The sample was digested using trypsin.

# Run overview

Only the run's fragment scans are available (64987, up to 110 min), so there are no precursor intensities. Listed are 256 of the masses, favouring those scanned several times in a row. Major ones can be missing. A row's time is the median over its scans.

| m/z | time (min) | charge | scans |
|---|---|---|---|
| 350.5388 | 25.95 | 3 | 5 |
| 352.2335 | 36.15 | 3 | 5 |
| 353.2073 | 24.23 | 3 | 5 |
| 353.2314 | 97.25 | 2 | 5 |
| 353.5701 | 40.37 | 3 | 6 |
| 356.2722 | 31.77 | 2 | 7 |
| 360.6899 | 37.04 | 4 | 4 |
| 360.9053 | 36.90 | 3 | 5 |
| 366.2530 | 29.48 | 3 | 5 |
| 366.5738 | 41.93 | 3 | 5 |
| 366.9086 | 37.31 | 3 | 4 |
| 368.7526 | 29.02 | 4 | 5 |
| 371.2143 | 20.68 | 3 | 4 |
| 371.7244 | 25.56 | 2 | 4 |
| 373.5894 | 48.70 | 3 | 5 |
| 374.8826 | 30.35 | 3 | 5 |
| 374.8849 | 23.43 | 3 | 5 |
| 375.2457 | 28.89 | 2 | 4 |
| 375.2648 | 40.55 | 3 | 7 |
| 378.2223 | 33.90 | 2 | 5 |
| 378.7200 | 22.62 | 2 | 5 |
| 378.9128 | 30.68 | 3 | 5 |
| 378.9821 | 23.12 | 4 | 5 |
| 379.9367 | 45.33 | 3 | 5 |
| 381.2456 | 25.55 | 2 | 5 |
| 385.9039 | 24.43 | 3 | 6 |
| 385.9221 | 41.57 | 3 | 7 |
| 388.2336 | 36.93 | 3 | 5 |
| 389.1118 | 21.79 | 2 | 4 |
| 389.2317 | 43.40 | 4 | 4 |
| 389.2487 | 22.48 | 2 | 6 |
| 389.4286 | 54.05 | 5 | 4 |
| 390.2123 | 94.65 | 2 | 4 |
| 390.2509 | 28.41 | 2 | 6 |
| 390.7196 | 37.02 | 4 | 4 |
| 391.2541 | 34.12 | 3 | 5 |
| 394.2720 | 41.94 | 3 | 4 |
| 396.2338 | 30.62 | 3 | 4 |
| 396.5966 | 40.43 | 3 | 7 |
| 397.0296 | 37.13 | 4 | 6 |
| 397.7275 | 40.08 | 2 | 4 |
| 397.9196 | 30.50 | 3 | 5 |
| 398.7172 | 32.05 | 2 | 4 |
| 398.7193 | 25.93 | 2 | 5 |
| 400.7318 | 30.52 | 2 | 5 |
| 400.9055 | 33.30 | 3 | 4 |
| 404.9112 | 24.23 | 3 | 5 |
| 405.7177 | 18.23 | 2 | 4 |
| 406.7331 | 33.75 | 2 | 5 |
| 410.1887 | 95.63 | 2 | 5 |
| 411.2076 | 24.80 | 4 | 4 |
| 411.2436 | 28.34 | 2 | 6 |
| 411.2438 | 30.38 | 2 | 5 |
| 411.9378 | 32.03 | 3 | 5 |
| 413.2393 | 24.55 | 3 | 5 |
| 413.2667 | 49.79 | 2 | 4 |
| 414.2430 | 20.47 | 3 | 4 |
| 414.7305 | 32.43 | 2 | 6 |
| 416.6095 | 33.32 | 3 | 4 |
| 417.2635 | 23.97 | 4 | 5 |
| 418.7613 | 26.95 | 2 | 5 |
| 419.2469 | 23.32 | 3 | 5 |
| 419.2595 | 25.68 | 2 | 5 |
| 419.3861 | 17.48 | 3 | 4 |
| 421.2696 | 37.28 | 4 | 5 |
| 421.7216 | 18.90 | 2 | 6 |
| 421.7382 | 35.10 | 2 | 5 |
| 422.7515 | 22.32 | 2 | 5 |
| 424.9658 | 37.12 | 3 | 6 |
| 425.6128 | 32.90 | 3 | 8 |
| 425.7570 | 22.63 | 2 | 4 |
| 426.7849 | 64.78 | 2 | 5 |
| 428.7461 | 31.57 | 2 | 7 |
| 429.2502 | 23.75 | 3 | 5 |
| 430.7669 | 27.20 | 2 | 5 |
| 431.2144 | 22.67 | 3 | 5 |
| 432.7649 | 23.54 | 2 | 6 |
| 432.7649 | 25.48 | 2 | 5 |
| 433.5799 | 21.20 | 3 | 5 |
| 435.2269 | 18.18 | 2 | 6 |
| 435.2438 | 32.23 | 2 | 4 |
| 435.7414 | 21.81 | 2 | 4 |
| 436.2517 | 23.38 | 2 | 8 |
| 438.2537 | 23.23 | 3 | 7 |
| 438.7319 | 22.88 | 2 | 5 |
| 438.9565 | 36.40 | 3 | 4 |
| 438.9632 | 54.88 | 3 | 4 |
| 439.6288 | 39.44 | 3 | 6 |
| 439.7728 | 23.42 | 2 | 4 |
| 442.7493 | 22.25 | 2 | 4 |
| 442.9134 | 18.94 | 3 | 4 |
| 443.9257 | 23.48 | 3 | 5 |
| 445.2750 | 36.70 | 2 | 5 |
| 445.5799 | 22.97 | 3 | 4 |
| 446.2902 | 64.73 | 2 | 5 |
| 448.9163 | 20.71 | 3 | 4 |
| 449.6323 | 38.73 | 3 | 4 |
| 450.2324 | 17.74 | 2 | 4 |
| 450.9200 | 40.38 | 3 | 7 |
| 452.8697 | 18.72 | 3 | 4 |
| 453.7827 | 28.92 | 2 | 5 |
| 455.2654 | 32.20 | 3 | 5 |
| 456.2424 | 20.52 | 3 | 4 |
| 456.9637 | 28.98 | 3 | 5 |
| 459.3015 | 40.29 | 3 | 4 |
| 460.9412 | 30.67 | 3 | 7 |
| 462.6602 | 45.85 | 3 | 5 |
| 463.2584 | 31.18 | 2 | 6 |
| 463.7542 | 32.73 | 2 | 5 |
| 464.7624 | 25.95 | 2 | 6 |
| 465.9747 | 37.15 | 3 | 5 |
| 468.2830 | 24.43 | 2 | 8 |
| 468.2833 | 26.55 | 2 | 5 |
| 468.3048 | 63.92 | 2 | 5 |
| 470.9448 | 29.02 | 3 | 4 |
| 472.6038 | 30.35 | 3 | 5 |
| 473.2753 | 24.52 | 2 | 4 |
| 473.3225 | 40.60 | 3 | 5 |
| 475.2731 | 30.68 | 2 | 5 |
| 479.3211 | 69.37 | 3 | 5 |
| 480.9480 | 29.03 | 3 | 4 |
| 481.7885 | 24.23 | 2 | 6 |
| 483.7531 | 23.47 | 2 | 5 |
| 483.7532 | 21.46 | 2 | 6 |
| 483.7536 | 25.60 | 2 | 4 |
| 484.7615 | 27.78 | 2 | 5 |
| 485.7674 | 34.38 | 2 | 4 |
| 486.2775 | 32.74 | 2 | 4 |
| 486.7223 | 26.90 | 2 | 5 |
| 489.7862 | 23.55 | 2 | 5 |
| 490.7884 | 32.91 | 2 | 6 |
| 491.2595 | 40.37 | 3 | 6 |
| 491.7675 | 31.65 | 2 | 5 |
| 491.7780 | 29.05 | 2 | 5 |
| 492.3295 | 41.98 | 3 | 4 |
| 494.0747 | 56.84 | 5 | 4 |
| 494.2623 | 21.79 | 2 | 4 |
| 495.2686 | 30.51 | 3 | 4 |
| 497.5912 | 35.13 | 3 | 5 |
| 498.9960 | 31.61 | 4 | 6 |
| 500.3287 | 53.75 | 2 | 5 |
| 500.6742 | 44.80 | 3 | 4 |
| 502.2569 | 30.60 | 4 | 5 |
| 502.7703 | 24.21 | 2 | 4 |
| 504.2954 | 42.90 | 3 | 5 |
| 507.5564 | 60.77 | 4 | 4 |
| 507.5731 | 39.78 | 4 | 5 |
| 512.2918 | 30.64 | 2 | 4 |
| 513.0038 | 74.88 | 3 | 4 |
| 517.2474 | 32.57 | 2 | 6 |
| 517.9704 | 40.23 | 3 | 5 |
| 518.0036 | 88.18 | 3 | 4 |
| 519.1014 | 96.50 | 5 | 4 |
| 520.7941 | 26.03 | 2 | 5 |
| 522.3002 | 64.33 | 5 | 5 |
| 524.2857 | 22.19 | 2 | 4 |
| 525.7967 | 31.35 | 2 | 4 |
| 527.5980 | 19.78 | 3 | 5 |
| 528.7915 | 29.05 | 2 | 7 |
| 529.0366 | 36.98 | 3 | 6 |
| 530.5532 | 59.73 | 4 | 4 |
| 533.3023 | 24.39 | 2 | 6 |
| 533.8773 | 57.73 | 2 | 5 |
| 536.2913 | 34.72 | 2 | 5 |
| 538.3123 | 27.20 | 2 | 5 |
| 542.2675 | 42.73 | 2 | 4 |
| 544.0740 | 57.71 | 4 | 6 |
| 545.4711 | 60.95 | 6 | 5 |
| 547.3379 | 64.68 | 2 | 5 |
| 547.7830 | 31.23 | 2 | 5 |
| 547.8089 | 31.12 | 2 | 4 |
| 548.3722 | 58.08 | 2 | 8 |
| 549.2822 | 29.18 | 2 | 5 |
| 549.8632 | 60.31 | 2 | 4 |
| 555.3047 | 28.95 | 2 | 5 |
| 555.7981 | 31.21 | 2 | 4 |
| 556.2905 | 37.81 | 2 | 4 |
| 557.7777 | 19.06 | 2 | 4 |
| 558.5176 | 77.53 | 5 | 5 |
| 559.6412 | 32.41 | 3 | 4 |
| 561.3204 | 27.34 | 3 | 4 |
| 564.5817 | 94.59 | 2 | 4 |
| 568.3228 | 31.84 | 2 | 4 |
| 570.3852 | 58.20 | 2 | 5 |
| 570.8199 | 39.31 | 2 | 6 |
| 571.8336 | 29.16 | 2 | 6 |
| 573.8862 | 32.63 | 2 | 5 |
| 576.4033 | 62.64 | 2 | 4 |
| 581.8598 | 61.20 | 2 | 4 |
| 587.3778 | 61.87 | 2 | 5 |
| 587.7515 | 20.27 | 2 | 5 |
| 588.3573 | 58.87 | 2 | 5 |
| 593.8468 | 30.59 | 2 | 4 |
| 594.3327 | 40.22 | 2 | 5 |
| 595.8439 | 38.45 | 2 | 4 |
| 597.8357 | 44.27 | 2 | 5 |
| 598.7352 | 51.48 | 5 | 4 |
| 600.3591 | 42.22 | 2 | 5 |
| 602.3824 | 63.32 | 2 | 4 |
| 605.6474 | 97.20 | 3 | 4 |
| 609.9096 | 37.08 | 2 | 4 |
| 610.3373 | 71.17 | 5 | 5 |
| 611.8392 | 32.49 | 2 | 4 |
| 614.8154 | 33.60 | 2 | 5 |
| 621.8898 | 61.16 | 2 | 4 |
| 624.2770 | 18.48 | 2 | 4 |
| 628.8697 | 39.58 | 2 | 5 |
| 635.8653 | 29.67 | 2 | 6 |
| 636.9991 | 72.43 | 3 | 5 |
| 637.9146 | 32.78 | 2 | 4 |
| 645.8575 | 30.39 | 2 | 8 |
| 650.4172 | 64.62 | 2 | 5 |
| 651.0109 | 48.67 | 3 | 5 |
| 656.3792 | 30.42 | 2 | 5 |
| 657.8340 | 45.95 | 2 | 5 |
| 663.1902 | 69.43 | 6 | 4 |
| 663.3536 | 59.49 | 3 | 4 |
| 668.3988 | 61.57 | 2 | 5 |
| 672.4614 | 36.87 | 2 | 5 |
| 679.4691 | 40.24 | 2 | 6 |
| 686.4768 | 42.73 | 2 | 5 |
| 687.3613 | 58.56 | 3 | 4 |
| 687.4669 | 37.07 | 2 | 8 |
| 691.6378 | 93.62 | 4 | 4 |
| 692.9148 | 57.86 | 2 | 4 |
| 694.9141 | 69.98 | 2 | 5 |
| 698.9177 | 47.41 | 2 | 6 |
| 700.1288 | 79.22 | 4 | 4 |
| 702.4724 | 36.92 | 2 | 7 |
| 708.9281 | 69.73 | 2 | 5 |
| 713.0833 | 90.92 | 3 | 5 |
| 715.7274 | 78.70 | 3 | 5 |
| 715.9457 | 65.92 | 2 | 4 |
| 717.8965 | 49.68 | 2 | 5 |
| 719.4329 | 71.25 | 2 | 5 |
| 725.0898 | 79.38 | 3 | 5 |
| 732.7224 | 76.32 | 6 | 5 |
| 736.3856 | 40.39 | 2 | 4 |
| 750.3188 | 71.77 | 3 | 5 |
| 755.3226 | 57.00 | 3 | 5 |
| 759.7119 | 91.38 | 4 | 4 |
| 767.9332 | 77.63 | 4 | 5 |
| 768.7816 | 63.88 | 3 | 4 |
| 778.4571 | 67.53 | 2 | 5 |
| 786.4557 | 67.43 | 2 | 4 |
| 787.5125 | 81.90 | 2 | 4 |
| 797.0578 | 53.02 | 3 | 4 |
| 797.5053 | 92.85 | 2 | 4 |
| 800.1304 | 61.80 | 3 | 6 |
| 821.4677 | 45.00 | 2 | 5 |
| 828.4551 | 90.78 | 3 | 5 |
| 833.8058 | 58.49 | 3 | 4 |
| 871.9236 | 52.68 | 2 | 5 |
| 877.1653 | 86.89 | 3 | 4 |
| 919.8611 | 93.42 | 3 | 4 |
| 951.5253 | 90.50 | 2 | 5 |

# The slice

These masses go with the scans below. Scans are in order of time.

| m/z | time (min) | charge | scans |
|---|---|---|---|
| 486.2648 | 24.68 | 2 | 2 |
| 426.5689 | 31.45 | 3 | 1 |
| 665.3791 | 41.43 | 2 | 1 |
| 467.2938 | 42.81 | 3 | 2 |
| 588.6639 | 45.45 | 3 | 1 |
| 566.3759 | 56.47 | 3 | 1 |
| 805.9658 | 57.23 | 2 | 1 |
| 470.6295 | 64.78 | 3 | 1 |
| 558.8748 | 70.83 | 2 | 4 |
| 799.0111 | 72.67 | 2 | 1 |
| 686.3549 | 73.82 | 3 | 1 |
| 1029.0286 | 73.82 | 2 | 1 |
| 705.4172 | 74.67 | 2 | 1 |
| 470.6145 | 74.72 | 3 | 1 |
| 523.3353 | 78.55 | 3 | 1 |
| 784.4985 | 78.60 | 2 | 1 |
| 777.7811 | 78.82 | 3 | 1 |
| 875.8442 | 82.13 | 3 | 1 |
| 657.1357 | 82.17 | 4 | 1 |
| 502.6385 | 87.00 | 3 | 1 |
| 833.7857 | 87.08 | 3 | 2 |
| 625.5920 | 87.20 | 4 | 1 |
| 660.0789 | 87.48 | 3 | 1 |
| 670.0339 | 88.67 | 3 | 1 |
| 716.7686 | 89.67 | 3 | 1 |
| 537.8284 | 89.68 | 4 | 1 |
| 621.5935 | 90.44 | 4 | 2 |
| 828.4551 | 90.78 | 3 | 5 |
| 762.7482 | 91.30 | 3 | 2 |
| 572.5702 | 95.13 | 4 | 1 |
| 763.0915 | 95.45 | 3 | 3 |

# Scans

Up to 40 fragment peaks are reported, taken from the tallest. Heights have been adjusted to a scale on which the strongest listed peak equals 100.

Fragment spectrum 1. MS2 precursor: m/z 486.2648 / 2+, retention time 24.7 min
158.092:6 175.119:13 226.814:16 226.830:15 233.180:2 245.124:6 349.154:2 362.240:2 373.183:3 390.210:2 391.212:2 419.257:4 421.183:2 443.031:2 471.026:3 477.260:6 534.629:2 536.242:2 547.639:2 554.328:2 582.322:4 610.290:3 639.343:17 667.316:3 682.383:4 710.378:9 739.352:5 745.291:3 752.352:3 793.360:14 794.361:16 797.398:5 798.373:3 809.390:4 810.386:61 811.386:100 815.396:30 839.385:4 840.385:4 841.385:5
First choice: (tmtpro)-GGYGASR [0.99]
Fragment ions:
| m/z | ion |
|---|---|
| 158.092 | y1-NH3+ |
| 175.119 | y1+ |
| 245.124 | y2-NH3+ |
| 349.154 | GYGA internal |
| 362.240 | b1+ |
| 373.183 | y4-NH3+ |
| 390.210 | y4+ |
| 419.257 | b2+ |
| 477.260 | p-H2O++ |
| 536.242 | y5-NH3+ |
| 554.328 | a3+ |
| 582.322 | b3+ |
| 610.290 | y6+ |
| 639.343 | b4+ |
| 682.383 | a5+ |
| 710.378 | b5+ |

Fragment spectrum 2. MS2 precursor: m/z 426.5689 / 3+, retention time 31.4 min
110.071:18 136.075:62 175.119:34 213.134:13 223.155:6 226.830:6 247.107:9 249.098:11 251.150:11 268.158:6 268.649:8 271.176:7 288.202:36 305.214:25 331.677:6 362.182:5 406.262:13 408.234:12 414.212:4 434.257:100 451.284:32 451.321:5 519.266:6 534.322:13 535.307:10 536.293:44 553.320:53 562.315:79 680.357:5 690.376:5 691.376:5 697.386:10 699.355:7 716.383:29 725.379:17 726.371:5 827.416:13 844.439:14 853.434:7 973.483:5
First choice: (tmtpro)-EQYQHLR [0.99]
Fragment ions:
| m/z | ion |
|---|---|
| 110.071 | imm. H |
| 136.075 | imm. Y |
| 175.119 | y1+ |
| 213.134 | y3++ |
| 223.155 | HL-CO internal |
| 251.150 | HL internal |
| 268.649 | y4-NH3++ |
| 271.176 | y2-NH3+ |
| 288.202 | y2+ |
| 305.214 | intact tag |
| 406.262 | a1+ |
| 408.234 | y3-NH3+ |
| 414.212 | y6-NH3++ |
| 434.257 | b1+ |
| 534.322 | a2+ |
| 535.307 | y4-H2O+ |
| 536.293 | y4-NH3+ |
| 553.320 | y4+ |
| 562.315 | b2+ |
| 697.386 | a3+ |
| 699.355 | y5-NH3+ |
| 716.383 | y5+ |
| 725.379 | b3+ |
| 827.416 | y6-NH3+ |
| 844.439 | y6+ |
| 853.434 | b4+ |

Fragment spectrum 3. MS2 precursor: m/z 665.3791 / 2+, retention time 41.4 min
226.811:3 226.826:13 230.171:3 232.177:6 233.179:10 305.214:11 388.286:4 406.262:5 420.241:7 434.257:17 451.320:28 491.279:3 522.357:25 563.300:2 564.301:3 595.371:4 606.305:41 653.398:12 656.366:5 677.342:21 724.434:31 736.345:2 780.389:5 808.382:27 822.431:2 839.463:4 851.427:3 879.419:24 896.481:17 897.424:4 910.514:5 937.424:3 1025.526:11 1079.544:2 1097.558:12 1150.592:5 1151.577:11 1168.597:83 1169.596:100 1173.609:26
First choice: (tmtpro)-DSGESVK(tmtpro) [0.55]
Fragment ions:
| m/z | ion |
|---|---|
| 305.214 | intact tag |
| 420.241 | b1+ |
| 451.320 | y1+ |
| 564.301 | b3+ |
| 656.366 | p-H2O++ |
| 910.514 | y6+ |

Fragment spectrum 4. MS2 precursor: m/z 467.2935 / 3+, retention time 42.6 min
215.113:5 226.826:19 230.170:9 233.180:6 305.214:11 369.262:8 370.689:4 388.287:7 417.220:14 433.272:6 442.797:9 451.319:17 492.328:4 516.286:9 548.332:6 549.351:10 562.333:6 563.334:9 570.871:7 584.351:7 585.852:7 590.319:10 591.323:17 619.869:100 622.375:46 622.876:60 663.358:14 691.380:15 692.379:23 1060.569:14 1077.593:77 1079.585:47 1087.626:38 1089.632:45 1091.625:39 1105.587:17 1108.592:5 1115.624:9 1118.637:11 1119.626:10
First choice: (tmtpro)-K(tmtpro)FVGGAGR [0.90]
Fragment ions:
| m/z | ion |
|---|---|
| 215.113 | y2-NH3+ |
| 305.214 | intact tag |
| 369.262 | b1++ |
| 417.220 | y5+ |
| 442.797 | b2++ |
| 492.328 | b3++ |
| 516.286 | y6+ |
| 549.351 | b5++ |
| 663.358 | y7+ |

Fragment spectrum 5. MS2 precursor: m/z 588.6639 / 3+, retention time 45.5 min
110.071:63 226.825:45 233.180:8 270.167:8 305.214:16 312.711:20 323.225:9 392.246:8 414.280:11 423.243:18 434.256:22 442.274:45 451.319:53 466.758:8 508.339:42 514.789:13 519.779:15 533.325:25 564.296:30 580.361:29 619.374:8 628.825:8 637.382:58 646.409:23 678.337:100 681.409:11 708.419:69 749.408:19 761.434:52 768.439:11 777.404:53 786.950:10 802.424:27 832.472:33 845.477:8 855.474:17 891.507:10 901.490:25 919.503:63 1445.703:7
First choice: (tmtpro)-Q(deam)VIDASHAEGK(tmtpro) [0.99]
Fragment ions:
| m/z | ion |
|---|---|
| 110.071 | imm. H |
| 305.214 | intact tag |
| 423.243 | y5++ |
| 434.256 | b1+ |
| 451.319 | y1+ |
| 466.758 | y6++ |
| 508.339 | y2+ |
| 519.779 | b7-H2O++ |
| 533.325 | b2+ |
| 619.374 | y3-H2O+ |
| 628.825 | b9++ |
| 637.382 | y3+ |
| 646.409 | b3+ |
| 708.419 | y4+ |
| 761.434 | b4+ |
| 832.472 | b5+ |
| 845.477 | y5+ |
| 891.507 | a6+ |
| 901.490 | b6-H2O+ |
| 919.503 | b6+ |

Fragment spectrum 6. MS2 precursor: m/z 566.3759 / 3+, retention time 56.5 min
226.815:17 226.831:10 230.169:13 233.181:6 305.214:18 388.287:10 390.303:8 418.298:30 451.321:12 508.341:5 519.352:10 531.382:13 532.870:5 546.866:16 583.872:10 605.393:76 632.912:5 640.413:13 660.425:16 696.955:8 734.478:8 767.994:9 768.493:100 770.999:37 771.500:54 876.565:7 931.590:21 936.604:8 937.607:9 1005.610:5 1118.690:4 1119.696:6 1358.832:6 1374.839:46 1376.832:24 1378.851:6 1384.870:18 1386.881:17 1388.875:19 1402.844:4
First choice: (tmtpro)-LIEK(tmtpro)PGK(tmtpro) [0.99]
Fragment ions:
| m/z | ion |
|---|---|
| 305.214 | intact tag |
| 390.303 | a1+ |
| 418.298 | b1+ |
| 451.321 | y1+ |
| 508.341 | y2+ |
| 519.352 | y4++ |
| 531.382 | b2+ |
| 546.866 | b4++ |
| 583.872 | y5++ |
| 605.393 | y3+ |
| 640.413 | y6++ |
| 660.425 | b3+ |

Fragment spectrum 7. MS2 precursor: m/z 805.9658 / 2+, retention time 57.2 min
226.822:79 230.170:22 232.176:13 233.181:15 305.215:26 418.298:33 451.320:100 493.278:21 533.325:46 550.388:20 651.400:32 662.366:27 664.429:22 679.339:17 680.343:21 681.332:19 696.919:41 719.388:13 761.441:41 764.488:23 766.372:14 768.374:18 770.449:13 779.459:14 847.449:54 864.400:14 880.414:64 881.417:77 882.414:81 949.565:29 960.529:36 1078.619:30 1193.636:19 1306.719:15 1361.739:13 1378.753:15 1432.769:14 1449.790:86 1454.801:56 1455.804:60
First choice: (tmtpro)-LDEGQLK(tmtpro)EA [0.99]
Fragment ions:
| m/z | ion |
|---|---|
| 305.215 | intact tag |
| 418.298 | b1+ |
| 533.325 | b2+ |
| 651.400 | y3+ |
| 662.366 | b3+ |
| 696.919 | b7++ |
| 719.388 | b4+ |
| 761.441 | b8++ |
| 764.488 | y4+ |
| 847.449 | b5+ |
| 949.565 | y6+ |
| 960.529 | b6+ |
| 1193.636 | y8+ |

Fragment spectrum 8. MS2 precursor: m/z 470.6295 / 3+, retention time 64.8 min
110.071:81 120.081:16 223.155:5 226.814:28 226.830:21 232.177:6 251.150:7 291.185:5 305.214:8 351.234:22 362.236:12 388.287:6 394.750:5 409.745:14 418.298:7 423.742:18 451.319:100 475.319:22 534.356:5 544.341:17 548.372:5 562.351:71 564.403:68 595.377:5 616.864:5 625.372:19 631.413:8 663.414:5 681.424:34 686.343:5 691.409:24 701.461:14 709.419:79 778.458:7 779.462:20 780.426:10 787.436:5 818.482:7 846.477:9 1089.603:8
First choice: (tmtpro)-GLSFHIK(tmtpro) [0.99]
Fragment ions:
| m/z | ion |
|---|---|
| 110.071 | imm. H |
| 120.081 | imm. F |
| 223.155 | HI-CO internal |
| 251.150 | HI internal |
| 305.214 | intact tag |
| 351.234 | y3++ |
| 362.236 | b1+ |
| 423.742 | b5++ |
| 451.319 | y1+ |
| 475.319 | b2+ |
| 534.356 | a3+ |
| 544.341 | b3-H2O+ |
| 562.351 | b3+ |
| 564.403 | y2+ |
| 681.424 | a4+ |
| 691.409 | b4-H2O+ |
| 701.461 | y3+ |
| 709.419 | b4+ |
| 818.482 | a5+ |
| 846.477 | b5+ |

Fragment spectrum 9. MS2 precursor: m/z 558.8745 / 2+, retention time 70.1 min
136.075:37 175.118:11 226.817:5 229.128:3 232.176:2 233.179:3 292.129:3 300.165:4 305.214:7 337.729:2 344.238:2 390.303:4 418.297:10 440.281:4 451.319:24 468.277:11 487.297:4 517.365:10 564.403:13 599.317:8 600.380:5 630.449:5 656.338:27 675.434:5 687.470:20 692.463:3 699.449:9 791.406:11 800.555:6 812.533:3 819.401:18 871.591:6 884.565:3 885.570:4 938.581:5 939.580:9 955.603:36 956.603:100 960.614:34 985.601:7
First choice: (tmtpro)-LVIGIAAR [0.99]
Fragment ions:
| m/z | ion |
|---|---|
| 175.118 | y1+ |
| 229.128 | y2-NH3+ |
| 300.165 | y3-NH3+ |
| 305.214 | intact tag |
| 390.303 | a1+ |
| 418.297 | b1+ |
| 487.297 | y5+ |
| 517.365 | b2+ |
| 600.380 | y6+ |
| 630.449 | b3+ |
| 687.470 | b4+ |
| 699.449 | y7+ |
| 800.555 | b5+ |
| 871.591 | b6+ |

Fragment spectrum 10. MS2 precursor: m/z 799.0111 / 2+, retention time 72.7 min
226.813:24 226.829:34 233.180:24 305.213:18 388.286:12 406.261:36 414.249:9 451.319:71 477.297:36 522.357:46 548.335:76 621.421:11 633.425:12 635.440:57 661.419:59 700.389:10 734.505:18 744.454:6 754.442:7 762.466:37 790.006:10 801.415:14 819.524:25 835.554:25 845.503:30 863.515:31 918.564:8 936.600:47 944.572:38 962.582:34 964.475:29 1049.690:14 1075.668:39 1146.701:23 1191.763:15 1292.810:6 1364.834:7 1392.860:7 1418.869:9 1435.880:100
First choice: (tmtpro)-TAAITTVLAK(tmtpro) [0.99]
Fragment ions:
| m/z | ion |
|---|---|
| 305.213 | intact tag |
| 406.261 | b1+ |
| 451.319 | y1+ |
| 477.297 | b2+ |
| 522.357 | y2+ |
| 548.335 | b3+ |
| 633.425 | a4+ |
| 635.440 | y3+ |
| 661.419 | b4+ |
| 734.505 | y4+ |
| 744.454 | b5-H2O+ |
| 762.466 | b5+ |
| 790.006 | p-H2O++ |
| 835.554 | y5+ |
| 845.503 | b6-H2O+ |
| 863.515 | b6+ |
| 936.600 | y6+ |
| 944.572 | b7-H2O+ |
| 962.582 | b7+ |
| 1049.690 | y7+ |
| 1075.668 | b8+ |
| 1146.701 | b9+ |
| 1191.763 | y9+ |

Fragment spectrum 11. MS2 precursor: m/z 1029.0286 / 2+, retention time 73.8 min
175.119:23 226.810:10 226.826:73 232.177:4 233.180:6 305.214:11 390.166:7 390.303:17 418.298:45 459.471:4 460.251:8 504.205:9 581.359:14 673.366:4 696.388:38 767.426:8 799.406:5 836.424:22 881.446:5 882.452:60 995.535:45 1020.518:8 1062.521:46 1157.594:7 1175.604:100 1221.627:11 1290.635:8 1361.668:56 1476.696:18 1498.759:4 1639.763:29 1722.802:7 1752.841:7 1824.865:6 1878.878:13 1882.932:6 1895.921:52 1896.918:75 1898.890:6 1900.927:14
First choice: (tmtpro)-LYDADLPEYNVAVDR [0.99]
Fragment ions:
| m/z | ion |
|---|---|
| 175.119 | y1+ |
| 305.214 | intact tag |
| 390.166 | PEY internal |
| 390.303 | a1+ |
| 418.298 | b1+ |
| 460.251 | y4+ |
| 504.205 | PEYN internal |
| 581.359 | b2+ |
| 673.366 | y6+ |
| 696.388 | b3+ |
| 767.426 | b4+ |
| 836.424 | y7+ |
| 882.452 | b5+ |
| 995.535 | b6+ |
| 1020.518 | p-NH3++ |
| 1062.521 | y9+ |
| 1157.594 | y10-H2O+ |
| 1175.604 | y10+ |
| 1221.627 | b8+ |
| 1290.635 | y11+ |
| 1361.668 | y12+ |
| 1476.696 | y13+ |
| 1639.763 | y14+ |
| 1882.932 | b14+ |

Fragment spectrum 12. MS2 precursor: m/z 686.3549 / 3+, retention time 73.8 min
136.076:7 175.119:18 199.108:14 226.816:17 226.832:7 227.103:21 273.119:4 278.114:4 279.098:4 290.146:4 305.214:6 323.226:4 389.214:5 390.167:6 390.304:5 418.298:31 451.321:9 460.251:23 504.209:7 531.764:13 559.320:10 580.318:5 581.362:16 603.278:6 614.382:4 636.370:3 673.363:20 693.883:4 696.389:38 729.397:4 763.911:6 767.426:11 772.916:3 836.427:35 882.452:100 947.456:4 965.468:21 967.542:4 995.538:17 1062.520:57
The same neutral mass as scan 11, in a different charge state and at about the same time. The peaks in common include that scan's b4+, b5+, b6+, y1+, y4+, y6+, y7+ and y9+.
First choice: (tmtpro)-LYDADLPEYNVAVDR [0.99]
Fragment ions:
| m/z | ion |
|---|---|
| 136.076 | imm. Y |
| 175.119 | y1+ |
| 199.108 | PE-CO internal |
| 227.103 | PE internal |
| 273.119 | y2-NH3+ |
| 278.114 | YN internal |
| 279.098 | YD internal |
| 290.146 | y2+ |
| 305.214 | intact tag |
| 389.214 | y3+ |
| 390.167 | PEY internal |
| 390.304 | a1+ |
| 418.298 | b1+ |
| 460.251 | y4+ |
| 504.209 | PEYN internal |
| 531.764 | y9++ |
| 559.320 | y5+ |
| 581.362 | b2+ |
| 603.278 | PEYNV internal |
| 673.363 | y6+ |
| 696.389 | b3+ |
| 767.426 | b4+ |
| 836.427 | y7+ |
| 882.452 | b5+ |
| 947.456 | y8-H2O+ |
| 965.468 | y8+ |
| 967.542 | a6+ |
| 995.538 | b6+ |
| 1062.520 | y9+ |

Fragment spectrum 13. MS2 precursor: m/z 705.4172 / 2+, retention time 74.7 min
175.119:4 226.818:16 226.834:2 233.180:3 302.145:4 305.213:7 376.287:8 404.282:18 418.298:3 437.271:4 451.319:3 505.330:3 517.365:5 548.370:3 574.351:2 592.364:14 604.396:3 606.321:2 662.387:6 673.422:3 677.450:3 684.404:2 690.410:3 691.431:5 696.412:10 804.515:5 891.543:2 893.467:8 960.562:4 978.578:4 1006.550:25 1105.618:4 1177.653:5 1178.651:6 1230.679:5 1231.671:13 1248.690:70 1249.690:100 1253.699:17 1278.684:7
First choice: (tmtpro)-VLSSLSSLGSR [0.99]
Fragment ions:
| m/z | ion |
|---|---|
| 175.119 | y1+ |
| 302.145 | y3-NH3+ |
| 305.213 | intact tag |
| 376.287 | a1+ |
| 404.282 | b1+ |
| 517.365 | b2+ |
| 604.396 | b3+ |
| 606.321 | y6+ |
| 673.422 | b4-H2O+ |
| 691.431 | b4+ |
| 696.412 | p-H2O++ |
| 804.515 | b5+ |
| 891.543 | b6+ |
| 893.467 | y9+ |
| 960.562 | b7-H2O+ |
| 978.578 | b7+ |
| 1006.550 | y10+ |

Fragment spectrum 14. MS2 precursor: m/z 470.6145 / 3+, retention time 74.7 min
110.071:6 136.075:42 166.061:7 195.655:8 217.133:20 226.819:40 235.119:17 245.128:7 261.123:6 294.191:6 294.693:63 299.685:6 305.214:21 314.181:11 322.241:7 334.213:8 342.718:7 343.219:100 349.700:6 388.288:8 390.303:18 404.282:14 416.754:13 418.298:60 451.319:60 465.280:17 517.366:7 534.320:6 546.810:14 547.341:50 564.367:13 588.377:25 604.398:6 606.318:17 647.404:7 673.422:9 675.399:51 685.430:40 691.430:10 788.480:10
The same neutral mass as scan 13, in a different charge state and at about the same time. Recurring here: that scan's b1+, b2+, b3+, b4+ and y6+.
First choice: (tmtpro)-VLSSLSSLGSR [0.90]
Fragment ions:
| m/z | ion |
|---|---|
| 305.214 | intact tag |
| 404.282 | b1+ |
| 517.366 | b2+ |
| 604.398 | b3+ |
| 606.318 | y6+ |
| 673.422 | b4-H2O+ |
| 691.430 | b4+ |

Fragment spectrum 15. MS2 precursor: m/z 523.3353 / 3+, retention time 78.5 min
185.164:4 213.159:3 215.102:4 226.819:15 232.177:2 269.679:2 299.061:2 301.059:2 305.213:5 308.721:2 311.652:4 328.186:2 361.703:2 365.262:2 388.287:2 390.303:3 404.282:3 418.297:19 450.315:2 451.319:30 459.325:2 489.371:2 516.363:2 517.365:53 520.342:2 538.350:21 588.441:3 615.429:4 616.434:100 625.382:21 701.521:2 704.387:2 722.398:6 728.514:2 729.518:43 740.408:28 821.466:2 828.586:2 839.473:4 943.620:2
First choice: (tmtpro)-LVVLVDSSK(tmtpro) [0.99]
Fragment ions:
| m/z | ion |
|---|---|
| 185.164 | VL-CO internal |
| 213.159 | VL internal |
| 215.102 | VD internal |
| 269.679 | y2++ |
| 305.213 | intact tag |
| 328.186 | LVD internal |
| 361.703 | y4-H2O++ |
| 390.303 | a1+ |
| 418.297 | b1+ |
| 451.319 | y1+ |
| 489.371 | a2+ |
| 517.365 | b2+ |
| 520.342 | y2-H2O+ |
| 538.350 | y2+ |
| 588.441 | a3+ |
| 616.434 | b3+ |
| 625.382 | y3+ |
| 701.521 | a4+ |
| 722.398 | y4-H2O+ |
| 729.518 | b4+ |
| 740.408 | y4+ |
| 821.466 | y5-H2O+ |
| 828.586 | b5+ |
| 839.473 | y5+ |
| 943.620 | b6+ |

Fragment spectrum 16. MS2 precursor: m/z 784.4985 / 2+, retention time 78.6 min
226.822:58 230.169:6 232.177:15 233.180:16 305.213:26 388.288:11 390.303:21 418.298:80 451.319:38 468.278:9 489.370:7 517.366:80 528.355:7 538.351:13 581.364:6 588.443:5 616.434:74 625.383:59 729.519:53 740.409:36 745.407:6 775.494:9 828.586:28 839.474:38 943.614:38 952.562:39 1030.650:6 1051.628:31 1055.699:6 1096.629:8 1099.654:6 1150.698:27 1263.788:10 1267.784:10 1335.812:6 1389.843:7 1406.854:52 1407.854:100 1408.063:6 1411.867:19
Same neutral mass as scan 15, at another charge and at about the same time. The peaks in common include that scan's b4+, b5+, b6+, y1+, y2+, y3+, y4+ and y5+.
First choice: (tmtpro)-LVVLVDSSK(tmtpro) [0.99]
Fragment ions:
| m/z | ion |
|---|---|
| 305.213 | intact tag |
| 390.303 | a1+ |
| 418.298 | b1+ |
| 451.319 | y1+ |
| 489.370 | a2+ |
| 517.366 | b2+ |
| 538.351 | y2+ |
| 588.443 | a3+ |
| 616.434 | b3+ |
| 625.383 | y3+ |
| 729.519 | b4+ |
| 740.409 | y4+ |
| 775.494 | p-H2O++ |
| 828.586 | b5+ |
| 839.474 | y5+ |
| 943.614 | b6+ |
| 952.562 | y6+ |
| 1030.650 | b7+ |
| 1051.628 | y7+ |
| 1150.698 | y8+ |

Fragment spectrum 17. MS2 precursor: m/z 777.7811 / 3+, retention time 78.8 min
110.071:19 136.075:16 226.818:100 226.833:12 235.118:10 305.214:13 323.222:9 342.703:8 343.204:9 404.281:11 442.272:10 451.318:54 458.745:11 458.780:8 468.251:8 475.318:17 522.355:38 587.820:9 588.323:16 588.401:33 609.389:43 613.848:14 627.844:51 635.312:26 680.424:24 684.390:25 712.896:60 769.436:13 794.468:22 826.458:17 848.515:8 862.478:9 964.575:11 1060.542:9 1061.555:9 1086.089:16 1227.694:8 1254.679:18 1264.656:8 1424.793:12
First choice: (tmtpro)-RIVYAMSELGLNASAK(tmtpro) [0.95]
Fragment ions:
| m/z | ion |
|---|---|
| 136.075 | imm. Y |
| 305.214 | intact tag |
| 451.318 | y1+ |
| 522.355 | y2+ |
| 609.389 | y3+ |
| 627.844 | b8++ |
| 680.424 | y4+ |
| 684.390 | b9++ |
| 712.896 | b10++ |
| 769.436 | b11++ |
| 794.468 | y5+ |
| 826.458 | b12++ |
| 964.575 | y7+ |
| 1254.679 | b8+ |
| 1424.793 | b10+ |

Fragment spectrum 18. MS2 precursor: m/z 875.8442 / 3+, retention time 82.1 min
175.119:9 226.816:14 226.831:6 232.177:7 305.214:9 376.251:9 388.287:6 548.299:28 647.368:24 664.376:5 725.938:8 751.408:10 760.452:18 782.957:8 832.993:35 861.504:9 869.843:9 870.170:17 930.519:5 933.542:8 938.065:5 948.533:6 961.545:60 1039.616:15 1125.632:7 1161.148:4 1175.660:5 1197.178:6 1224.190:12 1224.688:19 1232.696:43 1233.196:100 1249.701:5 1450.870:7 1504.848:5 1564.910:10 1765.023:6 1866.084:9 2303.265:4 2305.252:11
First choice: (tmtpro)-AGDVITSLNGK(tmtpro)PISSFAALR [0.99]
Fragment ions:
| m/z | ion |
|---|---|
| 175.119 | y1+ |
| 305.214 | intact tag |
| 376.251 | b1+ |
| 548.299 | b3+ |
| 647.368 | b4+ |
| 664.376 | y6+ |
| 725.938 | y11++ |
| 751.408 | y7+ |
| 760.452 | b5+ |
| 782.957 | y12++ |
| 832.993 | b11++ |
| 861.504 | b6+ |
| 869.843 | p-H2O+++ |
| 870.170 | p-NH3+++ |
| 930.519 | b7-H2O+ |
| 933.542 | y15++ |
| 938.065 | b13++ |
| 948.533 | b7+ |
| 961.545 | y9+ |
| 1039.616 | y17++ |
| 1125.632 | y19++ |
| 1161.148 | b18-NH3++ |
| 1175.660 | b9+ |
| 1450.870 | y11+ |
| 1564.910 | y12+ |
| 1765.023 | y14+ |
| 1866.084 | y15+ |

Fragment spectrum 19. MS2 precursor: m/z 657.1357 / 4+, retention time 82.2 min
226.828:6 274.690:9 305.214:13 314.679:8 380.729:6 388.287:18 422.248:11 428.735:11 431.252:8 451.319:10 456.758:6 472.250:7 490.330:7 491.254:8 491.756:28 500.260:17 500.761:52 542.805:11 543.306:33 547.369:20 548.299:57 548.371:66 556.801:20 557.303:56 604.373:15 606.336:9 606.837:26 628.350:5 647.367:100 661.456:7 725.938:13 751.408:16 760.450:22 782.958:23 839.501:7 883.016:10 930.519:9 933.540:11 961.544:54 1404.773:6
The same neutral mass as scan 18, at another charge and at about the same time. Shared peaks include scan 18's b3+, b4+, b5+, y7+, y9+, y11++, y12++ and y15++.
First choice: (tmtpro)-AGDVITSLNGK(tmtpro)PISSFAALR [0.90]
Fragment ions:
| m/z | ion |
|---|---|
| 305.214 | intact tag |
| 548.299 | b3+ |
| 604.373 | NGK(tmtpro) internal |
| 647.367 | b4+ |
| 725.938 | y11++ |
| 751.408 | y7+ |
| 760.450 | b5+ |
| 782.958 | y12++ |
| 839.501 | y13++ |
| 883.016 | y14++ |
| 930.519 | b7-H2O+ |
| 933.540 | y15++ |
| 961.544 | y9+ |

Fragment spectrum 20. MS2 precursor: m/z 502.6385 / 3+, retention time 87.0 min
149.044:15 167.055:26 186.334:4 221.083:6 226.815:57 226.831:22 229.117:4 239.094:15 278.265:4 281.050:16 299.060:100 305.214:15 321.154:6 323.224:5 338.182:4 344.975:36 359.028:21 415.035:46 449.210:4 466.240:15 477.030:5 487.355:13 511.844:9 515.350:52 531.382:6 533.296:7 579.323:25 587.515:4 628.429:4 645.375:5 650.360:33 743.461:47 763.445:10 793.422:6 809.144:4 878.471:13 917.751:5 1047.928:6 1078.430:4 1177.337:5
First choice: (tmtpro)-PILDIALQYR [0.99]
Fragment ions:
| m/z | ion |
|---|---|
| 305.214 | intact tag |
| 321.154 | y2-NH3+ |
| 338.182 | y2+ |
| 449.210 | y3-NH3+ |
| 466.240 | y3+ |
| 487.355 | a2+ |
| 515.350 | b2+ |
| 579.323 | y4+ |
| 628.429 | b3+ |
| 650.360 | y5+ |
| 743.461 | b4+ |
| 763.445 | y6+ |
| 878.471 | y7+ |

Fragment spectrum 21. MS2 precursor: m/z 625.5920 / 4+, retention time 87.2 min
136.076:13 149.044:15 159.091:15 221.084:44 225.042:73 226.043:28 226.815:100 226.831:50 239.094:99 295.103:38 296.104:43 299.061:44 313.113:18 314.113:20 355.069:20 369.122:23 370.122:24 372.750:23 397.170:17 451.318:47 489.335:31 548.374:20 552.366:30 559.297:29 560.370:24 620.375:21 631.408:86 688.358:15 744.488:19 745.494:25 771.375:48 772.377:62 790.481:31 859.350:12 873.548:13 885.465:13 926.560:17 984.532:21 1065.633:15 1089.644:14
First choice: (tmtpro)-IAMLGIPPSDM(ox)SIDWTK(tmtpro) [0.90]
Fragment ions:
| m/z | ion |
|---|---|
| 159.091 | imm. W |
| 451.318 | y1+ |
| 489.335 | b2+ |
| 552.366 | y2+ |
| 620.375 | b3+ |
| 790.481 | b5+ |

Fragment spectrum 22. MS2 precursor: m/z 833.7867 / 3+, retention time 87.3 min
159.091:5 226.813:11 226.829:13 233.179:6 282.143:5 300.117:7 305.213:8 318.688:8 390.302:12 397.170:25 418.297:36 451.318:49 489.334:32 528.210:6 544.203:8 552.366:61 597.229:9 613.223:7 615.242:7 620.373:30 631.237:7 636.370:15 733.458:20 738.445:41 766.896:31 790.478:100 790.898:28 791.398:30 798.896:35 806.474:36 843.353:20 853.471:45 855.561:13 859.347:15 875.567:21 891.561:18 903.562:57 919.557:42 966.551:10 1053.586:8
Same neutral mass as scan 21, in a different charge state and at about the same time. Recurring here: that scan's b2+, b3+, b5+, y1+ and y2+.
First choice: (tmtpro)-IAMLGIPPSDM(ox)SIDWTK(tmtpro) [0.90]; (tmtpro)-IAM(ox)LGIPPSDMSIDWTK(tmtpro) [0.10]
Fragment ions for the first candidate:
| m/z | ion |
|---|---|
| 159.091 | imm. W |
| 282.143 | PPS internal |
| 300.117 | PSD internal |
| 305.213 | intact tag |
| 390.302 | a1+ |
| 397.170 | PPSD internal |
| 418.297 | b1+ |
| 451.318 | y1+ |
| 489.334 | b2+ |
| 544.203 | PPSDM(ox) internal |
| 552.366 | y2+ |
| 620.373 | b3+ |
| 631.237 | PPSDM(ox)S internal |
| 733.458 | b4+ |
| 738.445 | y3+ |
| 766.896 | y11-CH4SO++ |
| 790.478 | b5+ |
| 798.896 | y11++ |
| 853.471 | y4+ |
| 875.567 | a6+ |
| 903.562 | b6+ |
| 966.551 | y5+ |
| 1053.586 | y6+ |

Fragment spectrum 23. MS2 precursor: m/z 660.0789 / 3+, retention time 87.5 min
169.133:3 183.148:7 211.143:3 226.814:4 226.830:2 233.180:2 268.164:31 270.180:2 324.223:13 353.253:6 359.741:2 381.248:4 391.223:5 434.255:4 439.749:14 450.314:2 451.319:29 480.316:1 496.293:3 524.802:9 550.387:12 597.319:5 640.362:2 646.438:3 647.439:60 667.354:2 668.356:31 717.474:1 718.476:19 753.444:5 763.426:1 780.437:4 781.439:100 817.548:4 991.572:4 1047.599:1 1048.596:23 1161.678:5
First choice: (tmtpro)-EYALPIGLVAPVK(tmtpro) [0.99]
Fragment ions:
| m/z | ion |
|---|---|
| 183.148 | LP-CO internal |
| 211.143 | LP internal |
| 268.164 | PIG internal |
| 270.180 | GLV internal |
| 324.223 | y3++ |
| 359.741 | y4++ |
| 381.248 | LPIG internal |
| 434.255 | b1+ |
| 451.319 | y1+ |
| 480.316 | PIGLV internal |
| 550.387 | y2+ |
| 597.319 | b2+ |
| 640.362 | a3+ |
| 647.439 | y3+ |
| 668.356 | b3+ |
| 718.476 | y4+ |
| 753.444 | a4+ |
| 763.426 | b4-H2O+ |
| 781.439 | b4+ |
| 817.548 | y5+ |
| 991.572 | b6+ |
| 1048.596 | b7+ |
| 1161.678 | b8+ |

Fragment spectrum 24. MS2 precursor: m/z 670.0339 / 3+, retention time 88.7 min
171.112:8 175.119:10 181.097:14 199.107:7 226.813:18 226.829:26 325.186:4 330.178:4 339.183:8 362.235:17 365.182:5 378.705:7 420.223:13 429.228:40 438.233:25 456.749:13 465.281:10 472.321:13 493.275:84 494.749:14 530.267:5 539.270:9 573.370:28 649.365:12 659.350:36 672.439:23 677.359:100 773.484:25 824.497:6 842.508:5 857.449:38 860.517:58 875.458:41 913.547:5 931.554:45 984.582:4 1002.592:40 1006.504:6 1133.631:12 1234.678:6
First choice: (tmtpro)-GMPSPTMAASTVTALLR [0.99]
Fragment ions:
| m/z | ion |
|---|---|
| 171.112 | PT-CO internal |
| 175.119 | y1+ |
| 181.097 | PT-H2O internal |
| 199.107 | PT internal |
| 362.235 | b1+ |
| 465.281 | a2+ |
| 472.321 | y4+ |
| 493.275 | b2+ |
| 573.370 | y5+ |
| 649.365 | a4+ |
| 659.350 | b4-H2O+ |
| 672.439 | y6+ |
| 677.359 | b4+ |
| 773.484 | y7+ |
| 842.508 | y8-H2O+ |
| 857.449 | b6-H2O+ |
| 860.517 | y8+ |
| 875.458 | b6+ |
| 913.547 | y9-H2O+ |
| 931.554 | y9+ |
| 984.582 | y10-H2O+ |
| 1002.592 | y10+ |
| 1006.504 | b7+ |
| 1133.631 | y11+ |
| 1234.678 | y12+ |

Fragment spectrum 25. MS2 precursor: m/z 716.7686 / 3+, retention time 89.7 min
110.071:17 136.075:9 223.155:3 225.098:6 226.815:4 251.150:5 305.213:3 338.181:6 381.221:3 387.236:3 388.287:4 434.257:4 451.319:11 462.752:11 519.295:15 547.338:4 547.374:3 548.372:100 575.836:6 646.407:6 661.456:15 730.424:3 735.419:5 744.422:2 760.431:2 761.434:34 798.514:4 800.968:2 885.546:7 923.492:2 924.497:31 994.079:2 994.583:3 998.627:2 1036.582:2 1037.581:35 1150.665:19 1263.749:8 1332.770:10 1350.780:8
First choice: (tmtpro)-EIVDYLLLSHLPK(tmtpro) [0.99]
Fragment ions:
| m/z | ion |
|---|---|
| 110.071 | imm. H |
| 136.075 | imm. Y |
| 223.155 | HL-CO internal |
| 225.098 | SH internal |
| 251.150 | HL internal |
| 305.213 | intact tag |
| 338.181 | LSH internal |
| 434.257 | b1+ |
| 451.319 | y1+ |
| 547.338 | b2+ |
| 548.372 | y2+ |
| 646.407 | b3+ |
| 661.456 | y3+ |
| 735.419 | b10-H2O++ |
| 744.422 | b10++ |
| 761.434 | b4+ |
| 798.514 | y4+ |
| 800.968 | b11++ |
| 885.546 | y5+ |
| 924.497 | b5+ |
| 998.627 | y6+ |
| 1037.581 | b6+ |
| 1150.665 | b7+ |
| 1263.749 | b8+ |
| 1332.770 | b9-H2O+ |
| 1350.780 | b9+ |

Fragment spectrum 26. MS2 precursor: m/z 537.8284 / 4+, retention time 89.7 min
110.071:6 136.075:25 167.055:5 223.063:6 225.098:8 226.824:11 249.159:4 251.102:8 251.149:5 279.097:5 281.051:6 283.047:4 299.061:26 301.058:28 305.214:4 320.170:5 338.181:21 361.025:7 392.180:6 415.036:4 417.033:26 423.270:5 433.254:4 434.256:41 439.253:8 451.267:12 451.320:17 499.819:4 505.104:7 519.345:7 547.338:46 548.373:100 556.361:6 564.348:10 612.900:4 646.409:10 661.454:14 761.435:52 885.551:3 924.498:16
The same neutral mass as scan 25, at another charge and at about the same time. Shared peaks include scan 25's b2+, b3+, b4+, b5+, y1+, y2+, y3+ and y5+.
First choice: (tmtpro)-EIVDYLLLSHLPK(tmtpro) [0.99]
Fragment ions:
| m/z | ion |
|---|---|
| 110.071 | imm. H |
| 136.075 | imm. Y |
| 225.098 | SH internal |
| 251.102 | DY-CO internal |
| 251.149 | HL internal |
| 279.097 | DY internal |
| 305.214 | intact tag |
| 320.170 | LSH-H2O internal |
| 338.181 | LSH internal |
| 392.180 | DYL internal |
| 434.256 | b1+ |
| 451.267 | LLSH internal |
| 451.320 | y1+ |
| 499.819 | y6++ |
| 519.345 | a2+ |
| 547.338 | b2+ |
| 548.373 | y2+ |
| 556.361 | y7++ |
| 612.900 | y8++ |
| 646.409 | b3+ |
| 661.454 | y3+ |
| 761.435 | b4+ |
| 885.551 | y5+ |
| 924.498 | b5+ |

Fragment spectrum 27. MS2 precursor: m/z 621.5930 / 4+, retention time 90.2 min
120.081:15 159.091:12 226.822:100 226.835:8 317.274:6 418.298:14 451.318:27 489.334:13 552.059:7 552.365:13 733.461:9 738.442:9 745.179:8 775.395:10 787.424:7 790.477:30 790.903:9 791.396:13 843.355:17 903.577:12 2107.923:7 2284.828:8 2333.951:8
Relative to scan 22, the neutral mass is about 16.00 Da lighter. The peaks in common include scan 22's b1+, b2+, b4+, b5+, y1+, y2+ and y3+. Moved by the same mass, divided by the ion's charge: that scan's y11++ to 790.903.
First choice: (tmtpro)-IAMLGIPPSDMSIDWTK(tmtpro) [0.99]
Fragment ions:
| m/z | ion |
|---|---|
| 159.091 | imm. W |
| 418.298 | b1+ |
| 451.318 | y1+ |
| 489.334 | b2+ |
| 552.365 | y2+ |
| 733.461 | b4+ |
| 738.442 | y3+ |
| 790.477 | b5+ |
| 790.903 | y11++ |

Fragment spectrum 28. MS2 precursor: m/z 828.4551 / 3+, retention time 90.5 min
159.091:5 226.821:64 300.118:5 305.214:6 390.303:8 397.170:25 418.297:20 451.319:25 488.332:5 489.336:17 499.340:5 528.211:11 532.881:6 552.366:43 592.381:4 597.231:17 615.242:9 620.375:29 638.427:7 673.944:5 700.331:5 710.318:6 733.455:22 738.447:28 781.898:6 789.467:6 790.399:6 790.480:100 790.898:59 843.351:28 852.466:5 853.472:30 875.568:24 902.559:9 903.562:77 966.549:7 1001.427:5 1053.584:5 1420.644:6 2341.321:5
Same neutral mass as scan 27, in a different charge state and at about the same time. The peaks in common include that scan's b1+, b2+, b4+, b5+, y1+, y2+, y3+ and y11++.
First choice: (tmtpro)-IAMLGIPPSDMSIDWTK(tmtpro) [0.99]
Fragment ions:
| m/z | ion |
|---|---|
| 159.091 | imm. W |
| 300.118 | PSD internal |
| 305.214 | intact tag |
| 390.303 | a1+ |
| 397.170 | PPSD internal |
| 418.297 | b1+ |
| 451.319 | y1+ |
| 489.336 | b2+ |
| 528.211 | PPSDM internal |
| 552.366 | y2+ |
| 592.381 | a3+ |
| 615.242 | PPSDMS internal |
| 620.375 | b3+ |
| 733.455 | b4+ |
| 738.447 | y3+ |
| 781.898 | y11-H2O++ |
| 790.480 | b5+ |
| 790.898 | y11++ |
| 853.472 | y4+ |
| 875.568 | a6+ |
| 903.562 | b6+ |
| 966.549 | y5+ |
| 1053.584 | y6+ |

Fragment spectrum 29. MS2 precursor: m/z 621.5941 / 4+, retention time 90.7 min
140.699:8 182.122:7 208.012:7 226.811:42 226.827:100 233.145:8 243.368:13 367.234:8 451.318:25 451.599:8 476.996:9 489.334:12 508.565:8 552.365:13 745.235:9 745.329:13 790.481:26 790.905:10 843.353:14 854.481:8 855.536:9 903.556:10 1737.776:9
Same neutral mass as scan 28, at another charge and at about the same time. Recurring here: that scan's b2+, b5+, b6+, y1+, y2+ and y11++.
First choice: (tmtpro)-IAMLGIPPSDMSIDWTK(tmtpro) [0.90]
Fragment ions:
| m/z | ion |
|---|---|
| 451.318 | y1+ |
| 489.334 | b2+ |
| 552.365 | y2+ |
| 790.481 | b5+ |
| 790.905 | y11++ |
| 903.556 | b6+ |

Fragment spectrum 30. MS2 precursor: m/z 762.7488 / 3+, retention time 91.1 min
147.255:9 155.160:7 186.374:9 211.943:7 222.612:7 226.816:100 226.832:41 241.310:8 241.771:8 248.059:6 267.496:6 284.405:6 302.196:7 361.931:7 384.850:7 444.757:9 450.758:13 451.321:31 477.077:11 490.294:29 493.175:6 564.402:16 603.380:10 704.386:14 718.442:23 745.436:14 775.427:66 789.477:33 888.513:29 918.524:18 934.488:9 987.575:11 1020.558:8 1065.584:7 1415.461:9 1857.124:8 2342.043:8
First choice: (tmtpro)-NAIGDIVSM(ox)FEAN(-nh3)GLK(tmtpro) [0.75]
Fragment ions:
| m/z | ion |
|---|---|
| 450.758 | y6-H2O++ |
| 451.321 | y1+ |
| 490.294 | b2+ |
| 564.402 | y2+ |
| 603.380 | b3+ |
| 718.442 | y4+ |
| 775.427 | b5+ |
| 789.477 | y5+ |
| 888.513 | b6+ |
| 918.524 | y6+ |
| 934.488 | y15++ |
| 987.575 | b7+ |
| 1065.584 | y7+ |

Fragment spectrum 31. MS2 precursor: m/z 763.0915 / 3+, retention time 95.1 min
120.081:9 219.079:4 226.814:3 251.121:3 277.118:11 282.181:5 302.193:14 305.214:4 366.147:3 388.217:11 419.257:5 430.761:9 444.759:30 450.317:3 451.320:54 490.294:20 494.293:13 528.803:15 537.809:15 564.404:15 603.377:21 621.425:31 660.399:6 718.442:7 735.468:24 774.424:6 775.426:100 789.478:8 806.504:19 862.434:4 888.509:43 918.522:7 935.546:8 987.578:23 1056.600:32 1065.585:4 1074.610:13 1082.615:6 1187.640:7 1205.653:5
First choice: (tmtpro)-NAIGDIVSMFEANGLK(tmtpro) [0.99]
Fragment ions:
| m/z | ion |
|---|---|
| 120.081 | imm. F |
| 219.079 | SM internal |
| 277.118 | FE internal |
| 305.214 | intact tag |
| 366.147 | SMF internal |
| 419.257 | b1+ |
| 451.320 | y1+ |
| 490.294 | b2+ |
| 564.404 | y2+ |
| 603.377 | b3+ |
| 621.425 | y3+ |
| 660.399 | b4+ |
| 718.442 | y4-NH3+ |
| 735.468 | y4+ |
| 775.426 | b5+ |
| 789.478 | y5-NH3+ |
| 806.504 | y5+ |
| 888.509 | b6+ |
| 918.522 | y6-NH3+ |
| 935.546 | y6+ |
| 987.578 | b7+ |
| 1056.600 | b8-H2O+ |
| 1065.585 | y7-NH3+ |
| 1074.610 | b8+ |
| 1082.615 | y7+ |
| 1187.640 | b9-H2O+ |
| 1205.653 | b9+ |

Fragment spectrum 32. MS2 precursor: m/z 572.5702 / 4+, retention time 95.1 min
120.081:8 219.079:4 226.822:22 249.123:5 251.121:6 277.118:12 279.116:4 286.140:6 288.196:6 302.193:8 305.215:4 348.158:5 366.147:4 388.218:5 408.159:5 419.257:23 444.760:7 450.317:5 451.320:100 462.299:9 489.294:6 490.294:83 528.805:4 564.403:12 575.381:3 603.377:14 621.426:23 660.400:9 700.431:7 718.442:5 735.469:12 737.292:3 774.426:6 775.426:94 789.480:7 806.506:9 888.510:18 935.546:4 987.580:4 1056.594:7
The same neutral mass as scan 31, at another charge and at about the same time. Recurring here: scan 31's b6+, b7+, y1+, y2+, y3+, y4+, y5+ and y6+.
First choice: (tmtpro)-NAIGDIVSMFEANGLK(tmtpro) [0.99]
Fragment ions:
| m/z | ion |
|---|---|
| 120.081 | imm. F |
| 219.079 | SM internal |
| 249.123 | FE-CO internal |
| 251.121 | MF-CO internal |
| 277.118 | FE internal |
| 279.116 | MF internal |
| 286.140 | IGD internal |
| 305.215 | intact tag |
| 348.158 | FEA internal |
| 366.147 | SMF internal |
| 408.159 | MFE internal |
| 419.257 | b1+ |
| 451.320 | y1+ |
| 462.299 | a2+ |
| 490.294 | b2+ |
| 564.403 | y2+ |
| 575.381 | a3+ |
| 603.377 | b3+ |
| 621.426 | y3+ |
| 660.400 | b4+ |
| 718.442 | y4-NH3+ |
| 735.469 | y4+ |
| 775.426 | b5+ |
| 789.480 | y5-NH3+ |
| 806.506 | y5+ |
| 888.510 | b6+ |
| 935.546 | y6+ |
| 987.580 | b7+ |
| 1056.594 | b8-H2O+ |

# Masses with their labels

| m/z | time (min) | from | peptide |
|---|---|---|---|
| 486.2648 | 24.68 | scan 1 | (tmtpro)-GGYGASR |
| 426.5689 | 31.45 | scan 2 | (tmtpro)-EQYQHLR |
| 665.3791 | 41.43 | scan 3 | (tmtpro)-DSGESVK(tmtpro) (uncertain) |
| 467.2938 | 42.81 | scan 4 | (tmtpro)-K(tmtpro)FVGGAGR |
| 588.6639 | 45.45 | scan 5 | (tmtpro)-Q(deam)VIDASHAEGK(tmtpro) |
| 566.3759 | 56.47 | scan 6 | (tmtpro)-LIEK(tmtpro)PGK(tmtpro) |
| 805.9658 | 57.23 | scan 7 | (tmtpro)-LDEGQLK(tmtpro)EA |
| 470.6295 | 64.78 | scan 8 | (tmtpro)-GLSFHIK(tmtpro) |
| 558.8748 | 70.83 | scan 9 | (tmtpro)-LVIGIAAR |
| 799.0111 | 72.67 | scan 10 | (tmtpro)-TAAITTVLAK(tmtpro) |
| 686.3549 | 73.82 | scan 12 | (tmtpro)-LYDADLPEYNVAVDR |
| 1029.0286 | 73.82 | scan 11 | (tmtpro)-LYDADLPEYNVAVDR |
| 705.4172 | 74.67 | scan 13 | (tmtpro)-VLSSLSSLGSR |
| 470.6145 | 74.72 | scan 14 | (tmtpro)-VLSSLSSLGSR |
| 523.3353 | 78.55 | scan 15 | (tmtpro)-LVVLVDSSK(tmtpro) |
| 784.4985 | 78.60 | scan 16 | (tmtpro)-LVVLVDSSK(tmtpro) |
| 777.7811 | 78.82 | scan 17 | (tmtpro)-RIVYAMSELGLNASAK(tmtpro) |
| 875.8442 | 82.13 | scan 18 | (tmtpro)-AGDVITSLNGK(tmtpro)PISSFAALR |
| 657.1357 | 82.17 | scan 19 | (tmtpro)-AGDVITSLNGK(tmtpro)PISSFAALR |
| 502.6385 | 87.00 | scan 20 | (tmtpro)-PILDIALQYR |
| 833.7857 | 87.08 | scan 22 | (tmtpro)-IAMLGIPPSDM(ox)SIDWTK(tmtpro) (site uncertain) |
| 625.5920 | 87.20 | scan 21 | (tmtpro)-IAMLGIPPSDM(ox)SIDWTK(tmtpro) |
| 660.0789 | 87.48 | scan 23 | (tmtpro)-EYALPIGLVAPVK(tmtpro) |
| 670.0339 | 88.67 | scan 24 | (tmtpro)-GMPSPTMAASTVTALLR |
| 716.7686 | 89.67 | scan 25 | (tmtpro)-EIVDYLLLSHLPK(tmtpro) |
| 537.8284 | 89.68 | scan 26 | (tmtpro)-EIVDYLLLSHLPK(tmtpro) |
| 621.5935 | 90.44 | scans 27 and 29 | (tmtpro)-IAMLGIPPSDMSIDWTK(tmtpro) |
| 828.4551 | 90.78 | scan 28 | (tmtpro)-IAMLGIPPSDMSIDWTK(tmtpro) |
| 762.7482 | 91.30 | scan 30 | (tmtpro)-NAIGDIVSM(ox)FEAN(-nh3)GLK(tmtpro) (uncertain) |
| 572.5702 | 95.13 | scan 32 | (tmtpro)-NAIGDIVSMFEANGLK(tmtpro) |
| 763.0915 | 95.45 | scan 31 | (tmtpro)-NAIGDIVSMFEANGLK(tmtpro) |